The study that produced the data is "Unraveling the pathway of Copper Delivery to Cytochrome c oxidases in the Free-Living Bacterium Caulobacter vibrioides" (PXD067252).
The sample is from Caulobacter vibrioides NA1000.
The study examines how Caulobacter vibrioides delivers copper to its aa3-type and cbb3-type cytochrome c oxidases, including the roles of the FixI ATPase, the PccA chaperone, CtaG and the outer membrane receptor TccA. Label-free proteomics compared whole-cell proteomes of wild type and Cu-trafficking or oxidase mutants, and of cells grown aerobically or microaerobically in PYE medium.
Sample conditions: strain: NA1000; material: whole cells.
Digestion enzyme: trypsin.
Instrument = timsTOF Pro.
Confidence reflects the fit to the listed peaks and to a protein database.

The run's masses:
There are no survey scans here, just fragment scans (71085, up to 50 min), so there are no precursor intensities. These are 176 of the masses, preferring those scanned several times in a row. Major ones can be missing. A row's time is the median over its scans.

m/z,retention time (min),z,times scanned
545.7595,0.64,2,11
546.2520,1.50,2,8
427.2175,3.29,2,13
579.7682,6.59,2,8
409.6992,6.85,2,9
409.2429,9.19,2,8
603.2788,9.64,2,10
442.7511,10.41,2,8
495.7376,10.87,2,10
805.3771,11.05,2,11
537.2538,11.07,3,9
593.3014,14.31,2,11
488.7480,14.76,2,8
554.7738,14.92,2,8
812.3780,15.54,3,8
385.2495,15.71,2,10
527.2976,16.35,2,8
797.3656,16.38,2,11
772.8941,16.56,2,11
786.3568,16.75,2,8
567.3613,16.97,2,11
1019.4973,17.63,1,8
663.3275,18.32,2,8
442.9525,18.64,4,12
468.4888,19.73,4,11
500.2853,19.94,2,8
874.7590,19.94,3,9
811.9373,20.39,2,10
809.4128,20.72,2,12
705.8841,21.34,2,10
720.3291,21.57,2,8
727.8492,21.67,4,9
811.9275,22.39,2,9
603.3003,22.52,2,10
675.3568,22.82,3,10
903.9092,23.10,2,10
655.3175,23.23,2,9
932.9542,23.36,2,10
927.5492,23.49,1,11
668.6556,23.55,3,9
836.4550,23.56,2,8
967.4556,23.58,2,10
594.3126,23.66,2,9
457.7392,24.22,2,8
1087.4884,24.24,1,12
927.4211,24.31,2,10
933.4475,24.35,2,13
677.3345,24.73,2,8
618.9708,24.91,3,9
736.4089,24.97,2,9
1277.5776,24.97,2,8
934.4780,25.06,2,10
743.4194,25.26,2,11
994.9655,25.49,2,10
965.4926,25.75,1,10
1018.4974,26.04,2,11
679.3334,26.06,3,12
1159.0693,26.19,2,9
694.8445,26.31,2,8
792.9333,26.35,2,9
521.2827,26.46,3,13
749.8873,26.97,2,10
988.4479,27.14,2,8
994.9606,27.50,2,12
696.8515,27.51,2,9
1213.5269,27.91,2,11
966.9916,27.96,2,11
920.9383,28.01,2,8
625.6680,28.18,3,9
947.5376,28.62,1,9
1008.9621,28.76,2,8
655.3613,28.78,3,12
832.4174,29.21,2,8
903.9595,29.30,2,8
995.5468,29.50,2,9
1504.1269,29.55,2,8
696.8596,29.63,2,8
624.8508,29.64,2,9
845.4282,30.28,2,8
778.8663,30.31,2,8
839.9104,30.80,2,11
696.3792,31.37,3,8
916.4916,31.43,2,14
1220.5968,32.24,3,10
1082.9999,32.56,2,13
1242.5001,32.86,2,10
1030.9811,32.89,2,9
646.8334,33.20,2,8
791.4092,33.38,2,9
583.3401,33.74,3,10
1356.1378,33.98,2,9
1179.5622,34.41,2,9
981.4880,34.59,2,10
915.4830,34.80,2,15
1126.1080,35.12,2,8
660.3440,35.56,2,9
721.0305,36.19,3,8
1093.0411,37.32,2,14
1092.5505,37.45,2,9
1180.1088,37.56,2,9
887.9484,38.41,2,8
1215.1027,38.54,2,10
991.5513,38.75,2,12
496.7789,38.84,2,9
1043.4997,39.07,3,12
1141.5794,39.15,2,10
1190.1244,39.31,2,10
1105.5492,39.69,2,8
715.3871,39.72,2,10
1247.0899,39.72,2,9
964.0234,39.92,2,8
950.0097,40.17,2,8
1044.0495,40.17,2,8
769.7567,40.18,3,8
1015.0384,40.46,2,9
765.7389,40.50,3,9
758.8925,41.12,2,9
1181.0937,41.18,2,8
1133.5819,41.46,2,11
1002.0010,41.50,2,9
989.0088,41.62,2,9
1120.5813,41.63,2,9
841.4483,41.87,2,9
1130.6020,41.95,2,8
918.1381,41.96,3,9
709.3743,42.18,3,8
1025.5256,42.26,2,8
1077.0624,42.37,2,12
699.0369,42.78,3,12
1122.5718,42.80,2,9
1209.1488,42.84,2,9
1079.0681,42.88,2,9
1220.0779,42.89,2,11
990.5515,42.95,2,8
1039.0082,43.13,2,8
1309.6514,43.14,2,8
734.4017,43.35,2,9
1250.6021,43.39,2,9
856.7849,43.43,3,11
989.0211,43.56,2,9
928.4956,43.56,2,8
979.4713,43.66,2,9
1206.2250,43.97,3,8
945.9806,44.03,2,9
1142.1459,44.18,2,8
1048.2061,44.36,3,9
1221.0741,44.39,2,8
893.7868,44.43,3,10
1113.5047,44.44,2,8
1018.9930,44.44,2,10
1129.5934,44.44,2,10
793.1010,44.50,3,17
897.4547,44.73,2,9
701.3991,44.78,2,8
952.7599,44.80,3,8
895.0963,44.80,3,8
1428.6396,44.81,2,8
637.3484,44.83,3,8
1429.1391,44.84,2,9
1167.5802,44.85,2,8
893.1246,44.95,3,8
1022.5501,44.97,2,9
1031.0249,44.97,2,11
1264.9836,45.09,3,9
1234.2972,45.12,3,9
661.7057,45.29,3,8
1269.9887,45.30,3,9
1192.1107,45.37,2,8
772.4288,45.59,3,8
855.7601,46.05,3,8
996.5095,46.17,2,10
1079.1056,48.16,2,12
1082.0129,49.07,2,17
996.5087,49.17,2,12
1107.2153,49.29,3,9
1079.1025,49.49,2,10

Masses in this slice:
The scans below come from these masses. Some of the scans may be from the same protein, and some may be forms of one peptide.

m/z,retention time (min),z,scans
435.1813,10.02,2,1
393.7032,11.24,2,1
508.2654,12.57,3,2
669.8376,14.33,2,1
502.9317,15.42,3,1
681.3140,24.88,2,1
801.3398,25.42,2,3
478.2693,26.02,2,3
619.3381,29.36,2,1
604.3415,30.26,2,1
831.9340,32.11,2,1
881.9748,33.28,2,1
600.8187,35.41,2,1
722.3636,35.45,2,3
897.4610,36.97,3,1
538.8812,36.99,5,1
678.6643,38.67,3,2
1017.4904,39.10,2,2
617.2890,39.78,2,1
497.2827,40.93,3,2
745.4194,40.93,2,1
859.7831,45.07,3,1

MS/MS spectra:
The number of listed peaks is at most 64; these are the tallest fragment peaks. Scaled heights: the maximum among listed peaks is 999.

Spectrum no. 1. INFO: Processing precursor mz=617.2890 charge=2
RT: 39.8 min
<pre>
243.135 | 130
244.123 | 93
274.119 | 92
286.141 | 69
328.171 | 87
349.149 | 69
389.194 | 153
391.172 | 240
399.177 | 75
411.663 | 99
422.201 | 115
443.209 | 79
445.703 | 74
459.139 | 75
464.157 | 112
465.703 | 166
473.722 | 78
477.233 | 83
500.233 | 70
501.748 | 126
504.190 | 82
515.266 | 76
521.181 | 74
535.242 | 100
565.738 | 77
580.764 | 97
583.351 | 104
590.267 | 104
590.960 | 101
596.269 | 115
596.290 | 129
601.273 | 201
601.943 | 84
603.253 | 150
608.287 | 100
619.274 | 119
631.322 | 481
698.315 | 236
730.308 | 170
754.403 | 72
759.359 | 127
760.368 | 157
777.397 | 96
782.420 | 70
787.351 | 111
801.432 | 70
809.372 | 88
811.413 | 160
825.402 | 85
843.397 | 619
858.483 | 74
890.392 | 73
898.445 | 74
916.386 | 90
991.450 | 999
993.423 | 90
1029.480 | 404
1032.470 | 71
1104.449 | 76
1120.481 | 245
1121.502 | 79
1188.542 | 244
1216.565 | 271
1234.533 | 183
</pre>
Fragment ions: 243.135 -> b2 | 389.194 -> internal-TMR | 391.172 -> y2 | 422.201 -> b7(2+) | 445.703 -> y6(2+) | 603.253 -> y4 | 608.287 -> precursor-18(2+) | 631.322 -> b5 | 759.359 -> y5 | 825.402 -> b7-18 | 843.397 -> b7 | 890.392 -> y6 | 991.450 -> y7 | 1029.480 -> b8 | 1120.481 -> y8
Ranking: {"LETMRPDWW": "firm"}

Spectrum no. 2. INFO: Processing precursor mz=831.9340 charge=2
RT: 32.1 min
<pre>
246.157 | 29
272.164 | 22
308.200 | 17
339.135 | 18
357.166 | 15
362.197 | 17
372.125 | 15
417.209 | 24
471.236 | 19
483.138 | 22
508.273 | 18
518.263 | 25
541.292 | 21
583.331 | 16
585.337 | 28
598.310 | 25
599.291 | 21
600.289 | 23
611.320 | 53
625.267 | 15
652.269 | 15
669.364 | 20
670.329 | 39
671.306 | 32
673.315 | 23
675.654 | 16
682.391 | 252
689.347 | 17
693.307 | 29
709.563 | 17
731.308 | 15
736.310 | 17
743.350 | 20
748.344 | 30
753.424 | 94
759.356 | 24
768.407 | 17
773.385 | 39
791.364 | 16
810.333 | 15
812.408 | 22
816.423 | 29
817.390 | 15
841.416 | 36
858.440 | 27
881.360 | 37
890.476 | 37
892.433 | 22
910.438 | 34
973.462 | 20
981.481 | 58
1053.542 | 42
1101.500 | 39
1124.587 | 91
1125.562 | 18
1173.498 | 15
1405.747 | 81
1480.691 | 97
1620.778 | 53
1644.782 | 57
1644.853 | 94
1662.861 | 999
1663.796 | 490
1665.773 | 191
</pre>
Fragment ions: 246.157 -> y2 | 508.273 -> internal-PPLEA | 518.263 -> y9-18(2+) | 585.337 -> y5 | 598.310 -> y11(2+) | 682.391 -> y6 | 753.424 -> y7 | 773.385 -> b8 | 890.476 -> y8 | 892.433 -> b9-18 | 910.438 -> b9 | 981.481 -> b10 | 1053.542 -> y9 | 1124.587 -> y10 | 1405.747 -> y13 | 1662.861 -> precursor
Ranking: {"EGAPLAAYHAPPLEAR": "firm"}

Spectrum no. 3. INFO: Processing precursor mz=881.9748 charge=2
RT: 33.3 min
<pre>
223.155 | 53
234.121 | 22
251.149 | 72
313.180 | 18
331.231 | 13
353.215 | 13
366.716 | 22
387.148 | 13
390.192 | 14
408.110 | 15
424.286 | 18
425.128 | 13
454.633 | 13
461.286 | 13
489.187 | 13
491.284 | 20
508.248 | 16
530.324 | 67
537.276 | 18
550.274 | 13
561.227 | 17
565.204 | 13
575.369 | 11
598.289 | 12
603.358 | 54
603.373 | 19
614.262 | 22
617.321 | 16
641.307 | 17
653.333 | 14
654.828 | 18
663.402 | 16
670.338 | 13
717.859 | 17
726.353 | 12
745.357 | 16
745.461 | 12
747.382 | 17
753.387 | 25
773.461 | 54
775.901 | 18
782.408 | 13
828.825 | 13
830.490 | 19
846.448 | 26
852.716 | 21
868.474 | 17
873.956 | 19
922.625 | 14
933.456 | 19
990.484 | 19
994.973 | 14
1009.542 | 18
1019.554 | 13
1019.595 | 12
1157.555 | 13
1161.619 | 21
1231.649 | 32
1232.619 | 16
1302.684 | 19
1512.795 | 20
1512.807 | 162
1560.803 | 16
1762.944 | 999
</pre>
Fragment ions: 223.155 -> a2 | 251.149 -> b2 | 331.231 -> y3 | 353.215 -> internal-PIAA | 461.286 -> b4 | 530.324 -> y6 | 575.369 -> a6 | 603.358 -> b6 | 617.321 -> b14(2+) | 773.461 -> b8 | 830.490 -> b9 | 933.456 -> y11 | 990.484 -> y12 | 1231.649 -> y15 | 1302.684 -> y16 | 1512.807 -> y18 | 1762.944 -> precursor
Ranking: {"HLPIAAGLGGGSSDAGAALK": "good"}

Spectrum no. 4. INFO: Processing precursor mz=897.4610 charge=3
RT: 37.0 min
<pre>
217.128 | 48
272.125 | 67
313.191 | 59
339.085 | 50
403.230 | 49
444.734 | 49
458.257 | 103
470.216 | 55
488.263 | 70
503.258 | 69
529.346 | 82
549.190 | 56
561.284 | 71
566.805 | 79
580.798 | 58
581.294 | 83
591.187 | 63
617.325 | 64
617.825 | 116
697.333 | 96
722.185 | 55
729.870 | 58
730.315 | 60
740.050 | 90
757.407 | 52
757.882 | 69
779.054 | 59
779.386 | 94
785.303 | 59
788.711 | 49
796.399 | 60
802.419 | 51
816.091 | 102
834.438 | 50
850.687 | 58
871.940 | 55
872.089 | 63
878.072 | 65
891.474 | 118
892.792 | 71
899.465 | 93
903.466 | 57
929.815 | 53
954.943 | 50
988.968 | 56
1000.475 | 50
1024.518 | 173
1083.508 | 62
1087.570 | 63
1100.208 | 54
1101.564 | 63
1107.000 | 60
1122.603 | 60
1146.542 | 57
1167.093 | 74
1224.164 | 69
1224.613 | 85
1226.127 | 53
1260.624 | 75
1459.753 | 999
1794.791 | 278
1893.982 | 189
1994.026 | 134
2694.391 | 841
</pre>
Fragment ions: 503.258 -> b9-18(2+) | 529.346 -> y5 | 580.798 -> b10(2+) | 581.294 -> b10(2+) 13C | 617.825 -> y11(2+) | 697.333 -> b6 | 796.399 -> b7 | 802.419 -> b14(2+) | 816.091 -> y22(3+) | 834.438 -> y15(2+) | 891.474 -> precursor-18(3+) | 1087.570 -> y10 | 1167.093 -> y21(2+) | 1459.753 -> y13 | 1994.026 -> y18
Ranking: {"MLIDSHVNLHAPQFAEDKDAVIAR": "good"}

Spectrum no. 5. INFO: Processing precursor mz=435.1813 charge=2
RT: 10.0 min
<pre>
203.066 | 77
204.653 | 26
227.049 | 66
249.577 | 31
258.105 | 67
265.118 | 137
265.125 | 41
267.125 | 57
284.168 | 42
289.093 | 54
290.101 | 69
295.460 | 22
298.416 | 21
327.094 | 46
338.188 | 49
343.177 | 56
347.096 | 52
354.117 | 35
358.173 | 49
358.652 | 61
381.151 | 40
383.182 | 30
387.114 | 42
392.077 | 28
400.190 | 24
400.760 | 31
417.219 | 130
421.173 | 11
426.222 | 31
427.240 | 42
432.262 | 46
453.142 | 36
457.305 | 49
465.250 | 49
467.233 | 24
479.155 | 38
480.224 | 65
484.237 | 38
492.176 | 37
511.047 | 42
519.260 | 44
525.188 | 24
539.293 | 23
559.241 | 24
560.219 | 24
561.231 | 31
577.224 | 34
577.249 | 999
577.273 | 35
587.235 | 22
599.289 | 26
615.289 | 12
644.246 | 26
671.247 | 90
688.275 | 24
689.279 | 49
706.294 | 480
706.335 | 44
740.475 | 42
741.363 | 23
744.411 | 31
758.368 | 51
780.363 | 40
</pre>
Fragment ions: 265.118 -> a2 | 343.177 -> y3-17 | 400.190 -> y4-17 | 417.219 -> y4 | 453.142 -> b3 | 560.219 -> y5-17 | 577.249 -> y5 | 688.275 -> y6-18 | 689.279 -> y6-17 | 706.294 -> y6
Ranking: {"YEC[Carbamidomethyl]GANR": "good"}

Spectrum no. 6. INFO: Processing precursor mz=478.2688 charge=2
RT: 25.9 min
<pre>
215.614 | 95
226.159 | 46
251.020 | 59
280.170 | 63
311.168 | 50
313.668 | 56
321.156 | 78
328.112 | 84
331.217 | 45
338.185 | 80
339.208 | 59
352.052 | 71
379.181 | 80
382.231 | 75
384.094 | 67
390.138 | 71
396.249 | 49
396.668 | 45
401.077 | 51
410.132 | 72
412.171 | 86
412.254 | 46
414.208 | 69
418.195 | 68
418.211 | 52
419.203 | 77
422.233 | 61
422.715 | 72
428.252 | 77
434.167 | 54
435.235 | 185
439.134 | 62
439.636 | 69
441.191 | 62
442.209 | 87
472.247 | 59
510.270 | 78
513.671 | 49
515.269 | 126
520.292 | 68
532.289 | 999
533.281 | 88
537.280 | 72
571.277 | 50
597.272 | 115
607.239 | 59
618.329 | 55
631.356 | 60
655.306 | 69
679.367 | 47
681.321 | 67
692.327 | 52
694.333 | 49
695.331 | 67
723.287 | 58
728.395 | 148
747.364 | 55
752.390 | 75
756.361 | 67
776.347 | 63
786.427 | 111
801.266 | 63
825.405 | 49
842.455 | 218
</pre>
Fragment ions: 321.156 -> y2-17 | 338.185 -> y2 | 418.211 -> y3-17 | 435.235 -> y3 | 515.269 -> y4-17 | 532.289 -> y4 | 631.356 -> y5 | 842.455 -> y8
Ranking: {"LGGPVPPYR": "firm"}

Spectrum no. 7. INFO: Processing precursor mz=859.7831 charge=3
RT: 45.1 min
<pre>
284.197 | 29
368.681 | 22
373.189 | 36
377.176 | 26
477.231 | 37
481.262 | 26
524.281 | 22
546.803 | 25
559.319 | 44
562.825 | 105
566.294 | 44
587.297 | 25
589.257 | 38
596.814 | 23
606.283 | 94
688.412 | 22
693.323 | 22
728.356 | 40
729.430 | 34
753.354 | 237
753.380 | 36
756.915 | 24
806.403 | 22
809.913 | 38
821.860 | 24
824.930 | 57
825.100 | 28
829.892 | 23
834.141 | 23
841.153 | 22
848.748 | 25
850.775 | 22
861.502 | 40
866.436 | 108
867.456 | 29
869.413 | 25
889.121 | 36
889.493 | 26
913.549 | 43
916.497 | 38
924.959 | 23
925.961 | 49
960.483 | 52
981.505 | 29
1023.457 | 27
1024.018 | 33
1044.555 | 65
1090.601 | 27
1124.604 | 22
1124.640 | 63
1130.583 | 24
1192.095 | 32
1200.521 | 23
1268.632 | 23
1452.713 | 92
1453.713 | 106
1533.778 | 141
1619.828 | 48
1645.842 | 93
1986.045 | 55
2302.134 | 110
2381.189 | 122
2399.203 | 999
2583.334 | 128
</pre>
Fragment ions: 524.281 -> b10(2+) | 559.319 -> y5 | 562.825 -> y11(2+) | 587.297 -> b12-18(2+) | 729.430 -> y7 | 889.493 -> b8 | 913.549 -> y9 | 924.959 -> b18(2+) | 960.483 -> b19(2+) | 1124.640 -> y11 | 1453.713 -> b14
Ranking: {"KHPNVEALASSGFDPNALAVLAEAR": "good"}

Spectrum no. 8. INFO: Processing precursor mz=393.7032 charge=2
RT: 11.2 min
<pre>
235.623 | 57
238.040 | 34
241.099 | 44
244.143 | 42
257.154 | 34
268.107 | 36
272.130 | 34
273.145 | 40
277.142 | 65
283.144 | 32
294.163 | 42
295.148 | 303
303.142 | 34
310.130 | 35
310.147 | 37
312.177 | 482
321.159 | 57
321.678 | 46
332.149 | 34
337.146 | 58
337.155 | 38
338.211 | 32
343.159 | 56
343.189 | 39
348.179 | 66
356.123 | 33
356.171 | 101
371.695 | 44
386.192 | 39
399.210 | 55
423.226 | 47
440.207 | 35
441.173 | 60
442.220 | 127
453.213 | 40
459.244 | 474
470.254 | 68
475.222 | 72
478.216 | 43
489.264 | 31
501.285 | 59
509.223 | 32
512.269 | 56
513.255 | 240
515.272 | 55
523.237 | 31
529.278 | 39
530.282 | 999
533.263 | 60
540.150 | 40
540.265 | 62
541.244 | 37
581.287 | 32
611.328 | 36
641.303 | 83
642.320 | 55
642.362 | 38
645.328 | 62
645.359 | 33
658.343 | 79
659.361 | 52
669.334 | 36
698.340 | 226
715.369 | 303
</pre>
Fragment ions: 295.148 -> y2-17 | 310.147 -> b4-18 | 312.177 -> y2 | 321.159 -> y5-17(2+) | 356.171 -> internal-AFH | 442.220 -> y3-17 | 459.244 -> y3 | 475.222 -> b5 | 512.269 -> y4-18 | 513.255 -> y4-17 | 530.282 -> y4 | 641.303 -> y5-17 | 658.343 -> y5 | 698.340 -> y6-17 | 715.369 -> y6
Ranking: {"AGQAFHR": "firm"}

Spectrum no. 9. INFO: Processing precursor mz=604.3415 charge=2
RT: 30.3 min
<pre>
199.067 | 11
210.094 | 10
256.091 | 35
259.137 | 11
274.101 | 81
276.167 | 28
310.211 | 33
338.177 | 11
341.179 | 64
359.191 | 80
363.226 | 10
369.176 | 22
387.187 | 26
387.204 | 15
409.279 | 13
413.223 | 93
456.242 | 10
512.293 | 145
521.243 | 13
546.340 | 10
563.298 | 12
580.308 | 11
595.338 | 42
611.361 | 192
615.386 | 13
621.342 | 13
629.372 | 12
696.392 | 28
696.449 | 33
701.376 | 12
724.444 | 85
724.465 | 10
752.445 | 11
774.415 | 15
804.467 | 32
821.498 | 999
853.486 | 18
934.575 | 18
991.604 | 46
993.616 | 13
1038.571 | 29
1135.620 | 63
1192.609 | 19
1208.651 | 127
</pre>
Fragment ions: 256.091 -> b3-18 | 259.137 -> y2-17 | 274.101 -> b3 | 276.167 -> y2 | 310.211 -> internal-PLV | 359.191 -> a4 | 369.176 -> b4-18 | 387.187 -> b4 | 409.279 -> internal-PLVV | 413.223 -> y3 | 512.293 -> y4 | 546.340 -> internal-PLVVH | 595.338 -> precursor-18(2+) | 611.361 -> y5 | 696.392 -> b7 | 724.444 -> y6 | 804.467 -> y7-17 | 821.498 -> y7 | 934.575 -> y8 | 991.604 -> y9
Ranking: {"ESGLPLVVHTR": "firm"}

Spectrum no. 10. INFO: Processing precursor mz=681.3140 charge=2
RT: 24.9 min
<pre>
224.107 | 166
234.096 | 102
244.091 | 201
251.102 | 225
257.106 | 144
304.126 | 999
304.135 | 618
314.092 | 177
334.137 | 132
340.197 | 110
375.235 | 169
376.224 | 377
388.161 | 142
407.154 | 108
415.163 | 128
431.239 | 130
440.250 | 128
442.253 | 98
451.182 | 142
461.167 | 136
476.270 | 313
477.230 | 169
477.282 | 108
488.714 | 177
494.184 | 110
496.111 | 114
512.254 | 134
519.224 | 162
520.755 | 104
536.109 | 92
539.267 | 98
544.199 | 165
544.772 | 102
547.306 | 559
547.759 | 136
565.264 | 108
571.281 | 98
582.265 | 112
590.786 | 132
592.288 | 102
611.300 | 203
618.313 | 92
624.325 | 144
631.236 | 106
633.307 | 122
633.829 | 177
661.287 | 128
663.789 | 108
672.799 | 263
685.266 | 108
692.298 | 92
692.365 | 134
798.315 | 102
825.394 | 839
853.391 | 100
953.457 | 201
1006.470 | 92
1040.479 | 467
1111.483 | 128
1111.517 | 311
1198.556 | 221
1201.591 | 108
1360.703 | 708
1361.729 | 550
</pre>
Fragment ions: 244.091 -> internal-QD | 251.102 -> b2 | 304.126 -> b3-18 | 407.154 -> internal-QDY | 451.182 -> internal-DYAT | 476.270 -> y4 | 477.230 -> y8(2+) | 494.184 -> internal-SQDY | 519.224 -> b5-18 | 547.306 -> y5 | 672.799 -> precursor-17(2+) | 692.365 -> y6-18 | 825.394 -> y7 | 953.457 -> y8 | 1040.479 -> y9 | 1111.517 -> y10 | 1198.556 -> y11
Ranking: {"YSASQDYATDLK": "firm"}

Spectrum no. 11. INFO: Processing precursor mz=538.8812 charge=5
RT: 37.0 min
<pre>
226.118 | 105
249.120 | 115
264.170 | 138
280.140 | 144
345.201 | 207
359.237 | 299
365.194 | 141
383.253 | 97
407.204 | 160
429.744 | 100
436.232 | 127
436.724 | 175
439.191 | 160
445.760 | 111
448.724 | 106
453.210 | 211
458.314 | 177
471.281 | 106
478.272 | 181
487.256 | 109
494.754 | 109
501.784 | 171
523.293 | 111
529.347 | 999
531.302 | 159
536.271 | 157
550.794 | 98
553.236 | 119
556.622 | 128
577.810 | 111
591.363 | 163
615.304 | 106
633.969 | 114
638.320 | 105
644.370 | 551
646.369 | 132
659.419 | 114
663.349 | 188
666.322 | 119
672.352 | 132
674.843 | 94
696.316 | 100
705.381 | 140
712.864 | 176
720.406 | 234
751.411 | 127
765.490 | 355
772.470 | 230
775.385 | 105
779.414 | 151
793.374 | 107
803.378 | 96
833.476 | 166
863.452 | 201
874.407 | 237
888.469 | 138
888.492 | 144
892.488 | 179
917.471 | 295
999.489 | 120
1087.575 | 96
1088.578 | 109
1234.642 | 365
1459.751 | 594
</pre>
The same neutral mass as scan 4, in a different charge state and at about the same time. The peaks in common include that scan's y5, y10 and y13.
Fragment ions: 359.237 -> y3 | 365.194 -> internal-NLH | 436.232 -> internal-NLHA | 439.191 -> internal-DSHV | 453.210 -> internal-IDSH | 458.314 -> y4 | 487.256 -> y13(3+) | 529.347 -> y5 | 556.622 -> y15(3+) | 644.370 -> y6 | 772.470 -> y7 | 1087.575 -> y10 | 1088.578 -> y10 13C | 1234.642 -> y11 | 1459.751 -> y13
Ranking: {"MLIDSHVNLHAPQFAEDKDAVIAR": "good"}

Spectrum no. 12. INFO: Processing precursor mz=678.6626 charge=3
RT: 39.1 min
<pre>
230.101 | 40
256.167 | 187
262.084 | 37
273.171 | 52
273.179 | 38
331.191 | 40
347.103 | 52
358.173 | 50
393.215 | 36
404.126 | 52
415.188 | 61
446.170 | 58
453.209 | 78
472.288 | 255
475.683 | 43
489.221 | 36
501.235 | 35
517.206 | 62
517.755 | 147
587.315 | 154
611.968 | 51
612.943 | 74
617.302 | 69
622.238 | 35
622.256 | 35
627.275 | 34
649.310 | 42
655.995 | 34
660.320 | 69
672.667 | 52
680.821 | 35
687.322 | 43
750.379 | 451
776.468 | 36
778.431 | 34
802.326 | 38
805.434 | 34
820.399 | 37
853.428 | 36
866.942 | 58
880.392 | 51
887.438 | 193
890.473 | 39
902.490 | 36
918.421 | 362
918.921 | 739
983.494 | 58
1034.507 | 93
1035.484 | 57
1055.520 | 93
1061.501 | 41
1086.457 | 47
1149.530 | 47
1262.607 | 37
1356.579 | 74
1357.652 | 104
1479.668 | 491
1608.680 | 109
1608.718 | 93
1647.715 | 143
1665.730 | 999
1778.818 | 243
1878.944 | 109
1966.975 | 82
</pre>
Fragment ions: 256.167 -> b3 | 347.103 -> internal-GEC[Carbamidomethyl] | 404.126 -> internal-GEC[Carbamidomethyl]G | 446.170 -> internal-C[Carbamidomethyl]GLD | 472.288 -> y4 | 517.755 -> y8(2+) | 587.315 -> y5 | 660.320 -> y11(2+) | 672.667 -> precursor-18(3+) | 750.379 -> y6 | 887.438 -> y7 | 918.421 -> y16(2+) | 918.921 -> y16(2+) 13C | 1034.507 -> y8 | 1149.530 -> y9 | 1262.607 -> y10 | 1479.668 -> y12 | 1608.718 -> y13 | 1647.715 -> y14-18 | 1665.730 -> y14 | 1778.818 -> y15
Ranking: {"VVGIGEC[Carbamidomethyl]GLDFHYDLSPR": "firm"}

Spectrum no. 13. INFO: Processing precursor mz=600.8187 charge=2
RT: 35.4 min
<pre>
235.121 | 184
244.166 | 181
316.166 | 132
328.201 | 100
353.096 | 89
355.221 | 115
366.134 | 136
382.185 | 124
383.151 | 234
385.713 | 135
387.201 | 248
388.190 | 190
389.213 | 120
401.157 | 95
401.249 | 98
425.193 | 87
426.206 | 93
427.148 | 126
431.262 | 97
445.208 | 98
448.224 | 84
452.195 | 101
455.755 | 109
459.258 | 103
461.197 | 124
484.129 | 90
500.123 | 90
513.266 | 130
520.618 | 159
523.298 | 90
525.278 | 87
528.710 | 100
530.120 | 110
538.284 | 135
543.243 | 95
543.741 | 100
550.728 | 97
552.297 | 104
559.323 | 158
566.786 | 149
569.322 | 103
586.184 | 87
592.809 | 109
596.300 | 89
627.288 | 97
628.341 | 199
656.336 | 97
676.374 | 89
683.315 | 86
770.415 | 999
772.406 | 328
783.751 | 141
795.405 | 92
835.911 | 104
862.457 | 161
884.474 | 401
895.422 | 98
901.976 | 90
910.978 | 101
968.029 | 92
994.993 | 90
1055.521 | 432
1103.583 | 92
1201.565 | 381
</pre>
Fragment ions: 316.166 -> b3 | 538.284 -> y4 | 552.297 -> y9(2+) | 772.406 -> y6 | 1103.583 -> y9
Ranking: {"PAFLPHIYDK": "speculative"}

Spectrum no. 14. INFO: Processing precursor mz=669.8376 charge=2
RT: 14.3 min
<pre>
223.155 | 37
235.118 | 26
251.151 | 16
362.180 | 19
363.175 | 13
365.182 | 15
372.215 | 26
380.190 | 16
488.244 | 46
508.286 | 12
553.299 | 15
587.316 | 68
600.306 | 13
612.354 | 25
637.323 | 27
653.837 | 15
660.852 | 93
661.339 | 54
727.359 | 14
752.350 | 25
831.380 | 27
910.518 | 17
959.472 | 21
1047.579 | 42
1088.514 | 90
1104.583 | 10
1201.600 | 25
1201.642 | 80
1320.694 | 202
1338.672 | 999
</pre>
Fragment ions: 223.155 -> a2 | 251.151 -> b2 | 362.180 -> b3-18 | 380.190 -> b3 | 488.244 -> y4 | 508.286 -> b4 | 587.316 -> y5 | 637.323 -> b5 | 752.350 -> b6 | 831.380 -> y7 | 959.472 -> y8 | 1088.514 -> y9 | 1201.600 -> y10
Ranking: {"HIQ[Deamidated]KEDVPSER": "firm"}

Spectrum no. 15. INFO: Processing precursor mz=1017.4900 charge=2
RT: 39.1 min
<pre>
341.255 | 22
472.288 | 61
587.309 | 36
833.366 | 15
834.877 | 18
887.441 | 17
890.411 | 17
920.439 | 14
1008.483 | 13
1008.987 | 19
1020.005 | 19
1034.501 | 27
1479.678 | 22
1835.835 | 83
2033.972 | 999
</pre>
Same neutral mass as scan 12, at another charge and at about the same time. Recurring here: scan 12's y4, y5, y7, y8 and y12.
Fragment ions: 472.288 -> y4 | 587.309 -> y5 | 833.366 -> y14(2+) | 887.441 -> y7 | 1008.483 -> precursor-18(2+) | 1008.987 -> precursor-17(2+) | 1034.501 -> y8 | 1479.678 -> y12 | 1835.835 -> y16 | 2033.972 -> precursor
Ranking: {"VVGIGEC[Carbamidomethyl]GLDFHYDLSPR": "good"}

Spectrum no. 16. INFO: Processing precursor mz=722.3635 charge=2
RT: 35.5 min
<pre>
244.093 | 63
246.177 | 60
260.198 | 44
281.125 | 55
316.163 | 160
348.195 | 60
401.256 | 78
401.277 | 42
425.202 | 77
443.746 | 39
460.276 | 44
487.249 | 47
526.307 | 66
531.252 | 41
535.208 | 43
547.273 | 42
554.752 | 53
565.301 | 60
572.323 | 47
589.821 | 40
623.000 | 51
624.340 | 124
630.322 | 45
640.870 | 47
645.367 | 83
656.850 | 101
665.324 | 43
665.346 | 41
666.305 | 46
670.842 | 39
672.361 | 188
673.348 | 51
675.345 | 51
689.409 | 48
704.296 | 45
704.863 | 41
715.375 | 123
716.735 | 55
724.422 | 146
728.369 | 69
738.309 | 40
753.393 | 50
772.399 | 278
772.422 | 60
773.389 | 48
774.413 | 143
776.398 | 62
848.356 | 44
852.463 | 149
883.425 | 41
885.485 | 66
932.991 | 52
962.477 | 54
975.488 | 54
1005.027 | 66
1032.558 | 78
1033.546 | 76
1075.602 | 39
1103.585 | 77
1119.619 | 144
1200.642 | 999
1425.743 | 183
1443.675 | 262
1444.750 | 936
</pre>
Fragment ions: 244.093 -> b2 | 316.163 -> internal-PAF | 425.202 -> y3 | 665.346 -> y11(2+) | 675.345 -> y5 | 772.399 -> y6 | 885.485 -> y7 | 1032.558 -> y8 | 1103.585 -> y9 | 1200.642 -> y10
Ranking: {"NEPAFLPHIYDK": "firm"}

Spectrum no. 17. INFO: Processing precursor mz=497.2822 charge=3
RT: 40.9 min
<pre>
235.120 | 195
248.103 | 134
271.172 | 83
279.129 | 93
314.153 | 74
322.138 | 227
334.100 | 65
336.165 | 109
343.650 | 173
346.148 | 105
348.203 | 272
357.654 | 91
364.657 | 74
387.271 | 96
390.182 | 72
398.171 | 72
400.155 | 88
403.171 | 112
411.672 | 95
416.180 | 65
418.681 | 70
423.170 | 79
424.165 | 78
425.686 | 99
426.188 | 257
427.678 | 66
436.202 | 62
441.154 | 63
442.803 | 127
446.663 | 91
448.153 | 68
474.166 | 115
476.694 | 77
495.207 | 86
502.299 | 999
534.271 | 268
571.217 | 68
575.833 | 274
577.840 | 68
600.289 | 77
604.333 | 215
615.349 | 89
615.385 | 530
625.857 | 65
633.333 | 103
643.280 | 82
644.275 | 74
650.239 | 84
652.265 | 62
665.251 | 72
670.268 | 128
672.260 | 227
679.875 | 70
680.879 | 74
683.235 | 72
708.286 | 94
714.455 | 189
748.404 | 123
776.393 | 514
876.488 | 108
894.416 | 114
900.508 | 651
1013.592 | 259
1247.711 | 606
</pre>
Fragment ions: 235.120 -> internal-PH | 271.172 -> y2-17 | 348.203 -> internal-PHI | 387.271 -> y3 | 502.299 -> y4 | 575.833 -> y10(2+) | 615.349 -> y11-18(2+) | 615.385 -> y5 | 633.333 -> internal-PHIGEV | 679.875 -> y12-18(2+) | 714.455 -> y6 | 748.404 -> a7 | 776.393 -> b7 | 900.508 -> y8 | 1013.592 -> y9 | 1247.711 -> y11
Ranking: {"LEPHIGEVLDVLR": "firm"}

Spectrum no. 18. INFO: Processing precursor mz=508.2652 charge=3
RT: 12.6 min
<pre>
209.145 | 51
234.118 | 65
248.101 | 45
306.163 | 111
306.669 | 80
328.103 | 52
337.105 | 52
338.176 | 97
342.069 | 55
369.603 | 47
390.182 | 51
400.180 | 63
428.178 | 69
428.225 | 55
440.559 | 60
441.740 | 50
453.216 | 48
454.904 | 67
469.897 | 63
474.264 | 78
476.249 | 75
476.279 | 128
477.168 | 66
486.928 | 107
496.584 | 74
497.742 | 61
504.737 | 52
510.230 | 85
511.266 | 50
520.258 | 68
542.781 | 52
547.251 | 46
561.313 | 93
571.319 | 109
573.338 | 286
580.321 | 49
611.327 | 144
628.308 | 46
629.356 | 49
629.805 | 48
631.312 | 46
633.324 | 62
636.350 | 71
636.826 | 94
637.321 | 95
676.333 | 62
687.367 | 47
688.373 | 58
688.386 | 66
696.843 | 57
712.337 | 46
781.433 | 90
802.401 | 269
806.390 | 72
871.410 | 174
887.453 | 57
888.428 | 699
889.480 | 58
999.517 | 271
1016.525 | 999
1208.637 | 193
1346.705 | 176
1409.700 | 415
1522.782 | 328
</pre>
Fragment ions: 306.163 -> y5(2+) | 338.176 -> b3 | 474.264 -> y4 | 511.266 -> y9-17(2+) | 611.327 -> y5 | 628.308 -> y11-17(2+) | 636.826 -> y11(2+) | 696.843 -> y12-17(2+) | 781.433 -> y7 | 1208.637 -> y11-64 | 1409.700 -> y12 | 1522.782 -> precursor
Ranking: {"LHSM[Oxidation]KEGIHAQQK": "firm"}

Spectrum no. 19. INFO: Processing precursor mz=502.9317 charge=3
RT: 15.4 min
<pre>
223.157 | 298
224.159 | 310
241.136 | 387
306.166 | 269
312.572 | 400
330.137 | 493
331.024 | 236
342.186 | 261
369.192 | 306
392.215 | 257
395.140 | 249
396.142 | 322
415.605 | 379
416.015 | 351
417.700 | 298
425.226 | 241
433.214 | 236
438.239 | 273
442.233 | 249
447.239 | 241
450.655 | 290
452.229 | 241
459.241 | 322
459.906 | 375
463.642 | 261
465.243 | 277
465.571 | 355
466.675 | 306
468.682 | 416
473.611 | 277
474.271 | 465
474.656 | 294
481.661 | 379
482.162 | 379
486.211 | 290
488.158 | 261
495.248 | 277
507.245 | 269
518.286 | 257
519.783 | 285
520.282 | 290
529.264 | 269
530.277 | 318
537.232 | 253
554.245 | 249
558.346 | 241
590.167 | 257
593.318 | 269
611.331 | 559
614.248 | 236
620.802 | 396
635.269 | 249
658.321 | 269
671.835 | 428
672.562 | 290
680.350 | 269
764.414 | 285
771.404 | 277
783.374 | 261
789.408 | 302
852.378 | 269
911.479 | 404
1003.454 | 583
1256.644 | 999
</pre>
Compared with scan 18, this peptide measures about 16.00 Da lighter. Recurring here: scan 18's y4, y5 and y5(2+).
Fragment ions: 223.157 -> a2 | 306.166 -> y5(2+) | 474.271 -> y4 | 519.783 -> y9(2+) | 520.282 -> y9(2+) 13C | 611.331 -> y5 | 671.835 -> b12-18(2+) | 764.414 -> y7-17 | 783.374 -> b7 | 1256.644 -> y11
Ranking: {"LHSMKEGIHAQQK": "good"}

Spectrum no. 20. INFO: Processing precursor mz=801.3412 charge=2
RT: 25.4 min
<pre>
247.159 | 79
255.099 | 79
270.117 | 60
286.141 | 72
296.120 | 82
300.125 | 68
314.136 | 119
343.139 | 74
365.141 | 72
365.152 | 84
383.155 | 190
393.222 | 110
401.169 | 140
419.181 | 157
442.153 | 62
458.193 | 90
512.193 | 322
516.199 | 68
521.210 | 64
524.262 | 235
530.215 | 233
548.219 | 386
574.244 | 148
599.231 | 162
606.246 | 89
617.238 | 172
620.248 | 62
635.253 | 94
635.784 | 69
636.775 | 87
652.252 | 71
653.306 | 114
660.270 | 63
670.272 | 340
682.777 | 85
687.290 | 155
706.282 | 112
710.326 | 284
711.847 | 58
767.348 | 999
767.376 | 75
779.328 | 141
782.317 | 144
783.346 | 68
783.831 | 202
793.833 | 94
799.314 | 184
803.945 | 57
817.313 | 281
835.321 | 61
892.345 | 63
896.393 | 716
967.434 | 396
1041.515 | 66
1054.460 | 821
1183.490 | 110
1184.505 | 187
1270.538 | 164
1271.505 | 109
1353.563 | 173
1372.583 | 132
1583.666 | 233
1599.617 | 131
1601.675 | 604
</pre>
Fragment ions: 314.136 -> b3-18 | 393.222 -> y3 | 401.169 -> b4-18 | 419.181 -> b4 | 524.262 -> y4 | 530.215 -> b5-18 | 548.219 -> b5 | 617.238 -> b6-18 | 635.253 -> b6 | 635.784 -> y12(2+) | 653.306 -> y5 | 706.282 -> b7 | 710.326 -> y6 | 767.348 -> y7 | 817.313 -> b8-18 | 835.321 -> b8 | 892.345 -> b9 | 896.393 -> y8 | 967.434 -> y9 | 1054.460 -> y10 | 1183.490 -> y11 | 1270.538 -> y12 | 1353.563 -> y13-18 | 1601.675 -> precursor
Ranking: {"ETTSESAEGGEMFAR": "firm"}

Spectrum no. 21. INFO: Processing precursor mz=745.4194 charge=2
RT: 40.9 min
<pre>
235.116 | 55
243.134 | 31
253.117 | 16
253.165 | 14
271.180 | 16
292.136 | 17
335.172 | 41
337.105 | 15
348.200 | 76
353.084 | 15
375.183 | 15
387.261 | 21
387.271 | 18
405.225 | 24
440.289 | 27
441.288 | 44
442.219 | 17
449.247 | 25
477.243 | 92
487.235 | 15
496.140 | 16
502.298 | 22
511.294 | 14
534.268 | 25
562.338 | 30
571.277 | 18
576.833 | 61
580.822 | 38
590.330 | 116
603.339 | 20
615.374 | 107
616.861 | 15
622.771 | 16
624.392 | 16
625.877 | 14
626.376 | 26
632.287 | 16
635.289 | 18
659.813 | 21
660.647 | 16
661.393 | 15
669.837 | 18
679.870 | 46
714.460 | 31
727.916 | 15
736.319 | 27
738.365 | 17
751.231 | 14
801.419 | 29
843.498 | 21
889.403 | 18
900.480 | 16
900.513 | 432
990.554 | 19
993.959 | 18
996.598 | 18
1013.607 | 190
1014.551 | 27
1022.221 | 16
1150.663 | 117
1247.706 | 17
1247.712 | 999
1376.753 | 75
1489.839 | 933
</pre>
Same neutral mass as scan 17, in a different charge state and at about the same time. The peaks in common include scan 17's y3, y4, y8, y9 and y11.
Fragment ions: 243.134 -> b2 | 387.271 -> y3 | 405.225 -> internal-PHIG | 449.247 -> a4 | 477.243 -> b4 | 502.298 -> y4 | 534.268 -> internal-PHIGE | 562.338 -> a5 | 590.330 -> b5 | 679.870 -> y12-18(2+) | 843.498 -> y7 | 900.513 -> y8 | 1013.607 -> y9 | 1150.663 -> y10 | 1247.712 -> y11 | 1376.753 -> y12 | 1489.839 -> precursor
Ranking: {"LEPHIGEVLDVLR": "firm"}

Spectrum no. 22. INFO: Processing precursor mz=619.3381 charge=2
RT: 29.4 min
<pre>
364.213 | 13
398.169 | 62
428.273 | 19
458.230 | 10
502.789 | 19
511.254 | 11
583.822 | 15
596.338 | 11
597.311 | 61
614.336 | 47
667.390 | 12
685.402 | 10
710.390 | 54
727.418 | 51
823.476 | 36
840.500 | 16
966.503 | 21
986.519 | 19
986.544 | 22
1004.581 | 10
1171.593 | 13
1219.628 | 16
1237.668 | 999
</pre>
Fragment ions: 364.213 -> y6(2+) | 398.169 -> b3 | 428.273 -> y3 | 511.254 -> b4 | 583.822 -> y9(2+) | 597.311 -> y5-17 | 614.336 -> y5 | 710.390 -> y6-17 | 727.418 -> y6 | 823.476 -> y7-17 | 840.500 -> y7 | 966.503 -> b8 | 986.544 -> y8-17 | 1237.668 -> precursor
Ranking: {"AYYLLGERPR": "firm"}

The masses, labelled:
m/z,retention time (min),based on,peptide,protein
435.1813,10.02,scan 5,YEC[Carbamidomethyl]GANR,staR
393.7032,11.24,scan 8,AGQAFHR,ispE
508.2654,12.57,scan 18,LHSM[Oxidation]KEGIHAQQK,"CSN1S1 of Bos taurus, a contaminant"
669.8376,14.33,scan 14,HIQ[Deamidated]KEDVPSER,"CSN1S1 of Bos taurus, a contaminant"
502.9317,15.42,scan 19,LHSMKEGIHAQQK,"CSN1S1 of Bos taurus, a contaminant"
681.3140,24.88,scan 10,YSASQDYATDLK,TonB-dependent receptor (A0A0H3CBW4)
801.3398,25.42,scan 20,ETTSESAEGGEMFAR,staR
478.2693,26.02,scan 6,LGGPVPPYR,ispE
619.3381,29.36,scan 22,AYYLLGERPR,staR
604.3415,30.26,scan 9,ESGLPLVVHTR,Mg-dependent Dnase TatD (A0A0H3C8G2)
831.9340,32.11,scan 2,EGAPLAAYHAPPLEAR,Carboxymethylenebutenolidase (A0A0H3C5K6)
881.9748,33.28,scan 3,HLPIAAGLGGGSSDAGAALK,ispE
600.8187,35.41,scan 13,PAFLPHIYDK (only a guess),"Mg-dependent Dnase TatD (A0A0H3C8G2), if the peptide is right"
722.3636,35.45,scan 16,NEPAFLPHIYDK,Mg-dependent Dnase TatD (A0A0H3C8G2)
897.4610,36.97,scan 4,MLIDSHVNLHAPQFAEDKDAVIAR,Mg-dependent Dnase TatD (A0A0H3C8G2)
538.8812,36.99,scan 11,MLIDSHVNLHAPQFAEDKDAVIAR,Mg-dependent Dnase TatD (A0A0H3C8G2)
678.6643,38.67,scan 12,VVGIGEC[Carbamidomethyl]GLDFHYDLSPR,Mg-dependent Dnase TatD (A0A0H3C8G2)
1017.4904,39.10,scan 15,VVGIGEC[Carbamidomethyl]GLDFHYDLSPR,Mg-dependent Dnase TatD (A0A0H3C8G2)
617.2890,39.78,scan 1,LETMRPDWW,ispE
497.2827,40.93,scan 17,LEPHIGEVLDVLR,ispE
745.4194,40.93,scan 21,LEPHIGEVLDVLR,ispE
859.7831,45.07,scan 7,KHPNVEALASSGFDPNALAVLAEAR,Phytoene/squalene synthase family protein (A0A0H3CB12)

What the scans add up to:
- Scans 1, 3, 6, 8, 17 and 21: 5 peptides of 4-diphosphocytidyl-2-C-methyl-D-erythritol kinase (ispE, B8H510). These scans cover residues 72-78, 80-88, 94-113, 229-241 and 275-283 of its 290 residues.
- Scans 4, 9, 11, 12, 15 and 16: 4 peptides of Mg-dependent Dnase TatD (CCNA_01898, A0A0H3C8G2). These scans cover residues 4-27, 90-107, 123-133 and 221-232 of its 262 residues. Scan 13 may belong here too.
- Scans 5, 20 and 22: 3 peptides of Transcriptional regulator of stalk biogenesis staR (staR, A0A0H3C9J9). These scans cover residues 44-50, 80-94 and 103-112 of its 131 residues.
- Scans 14, 18 and 19: 2 peptides of Alpha-S1-casein (CSN1S1, P02662, Bos taurus), a common contaminant. These scans cover residues 95-105 and 135-147 of its 214 residues.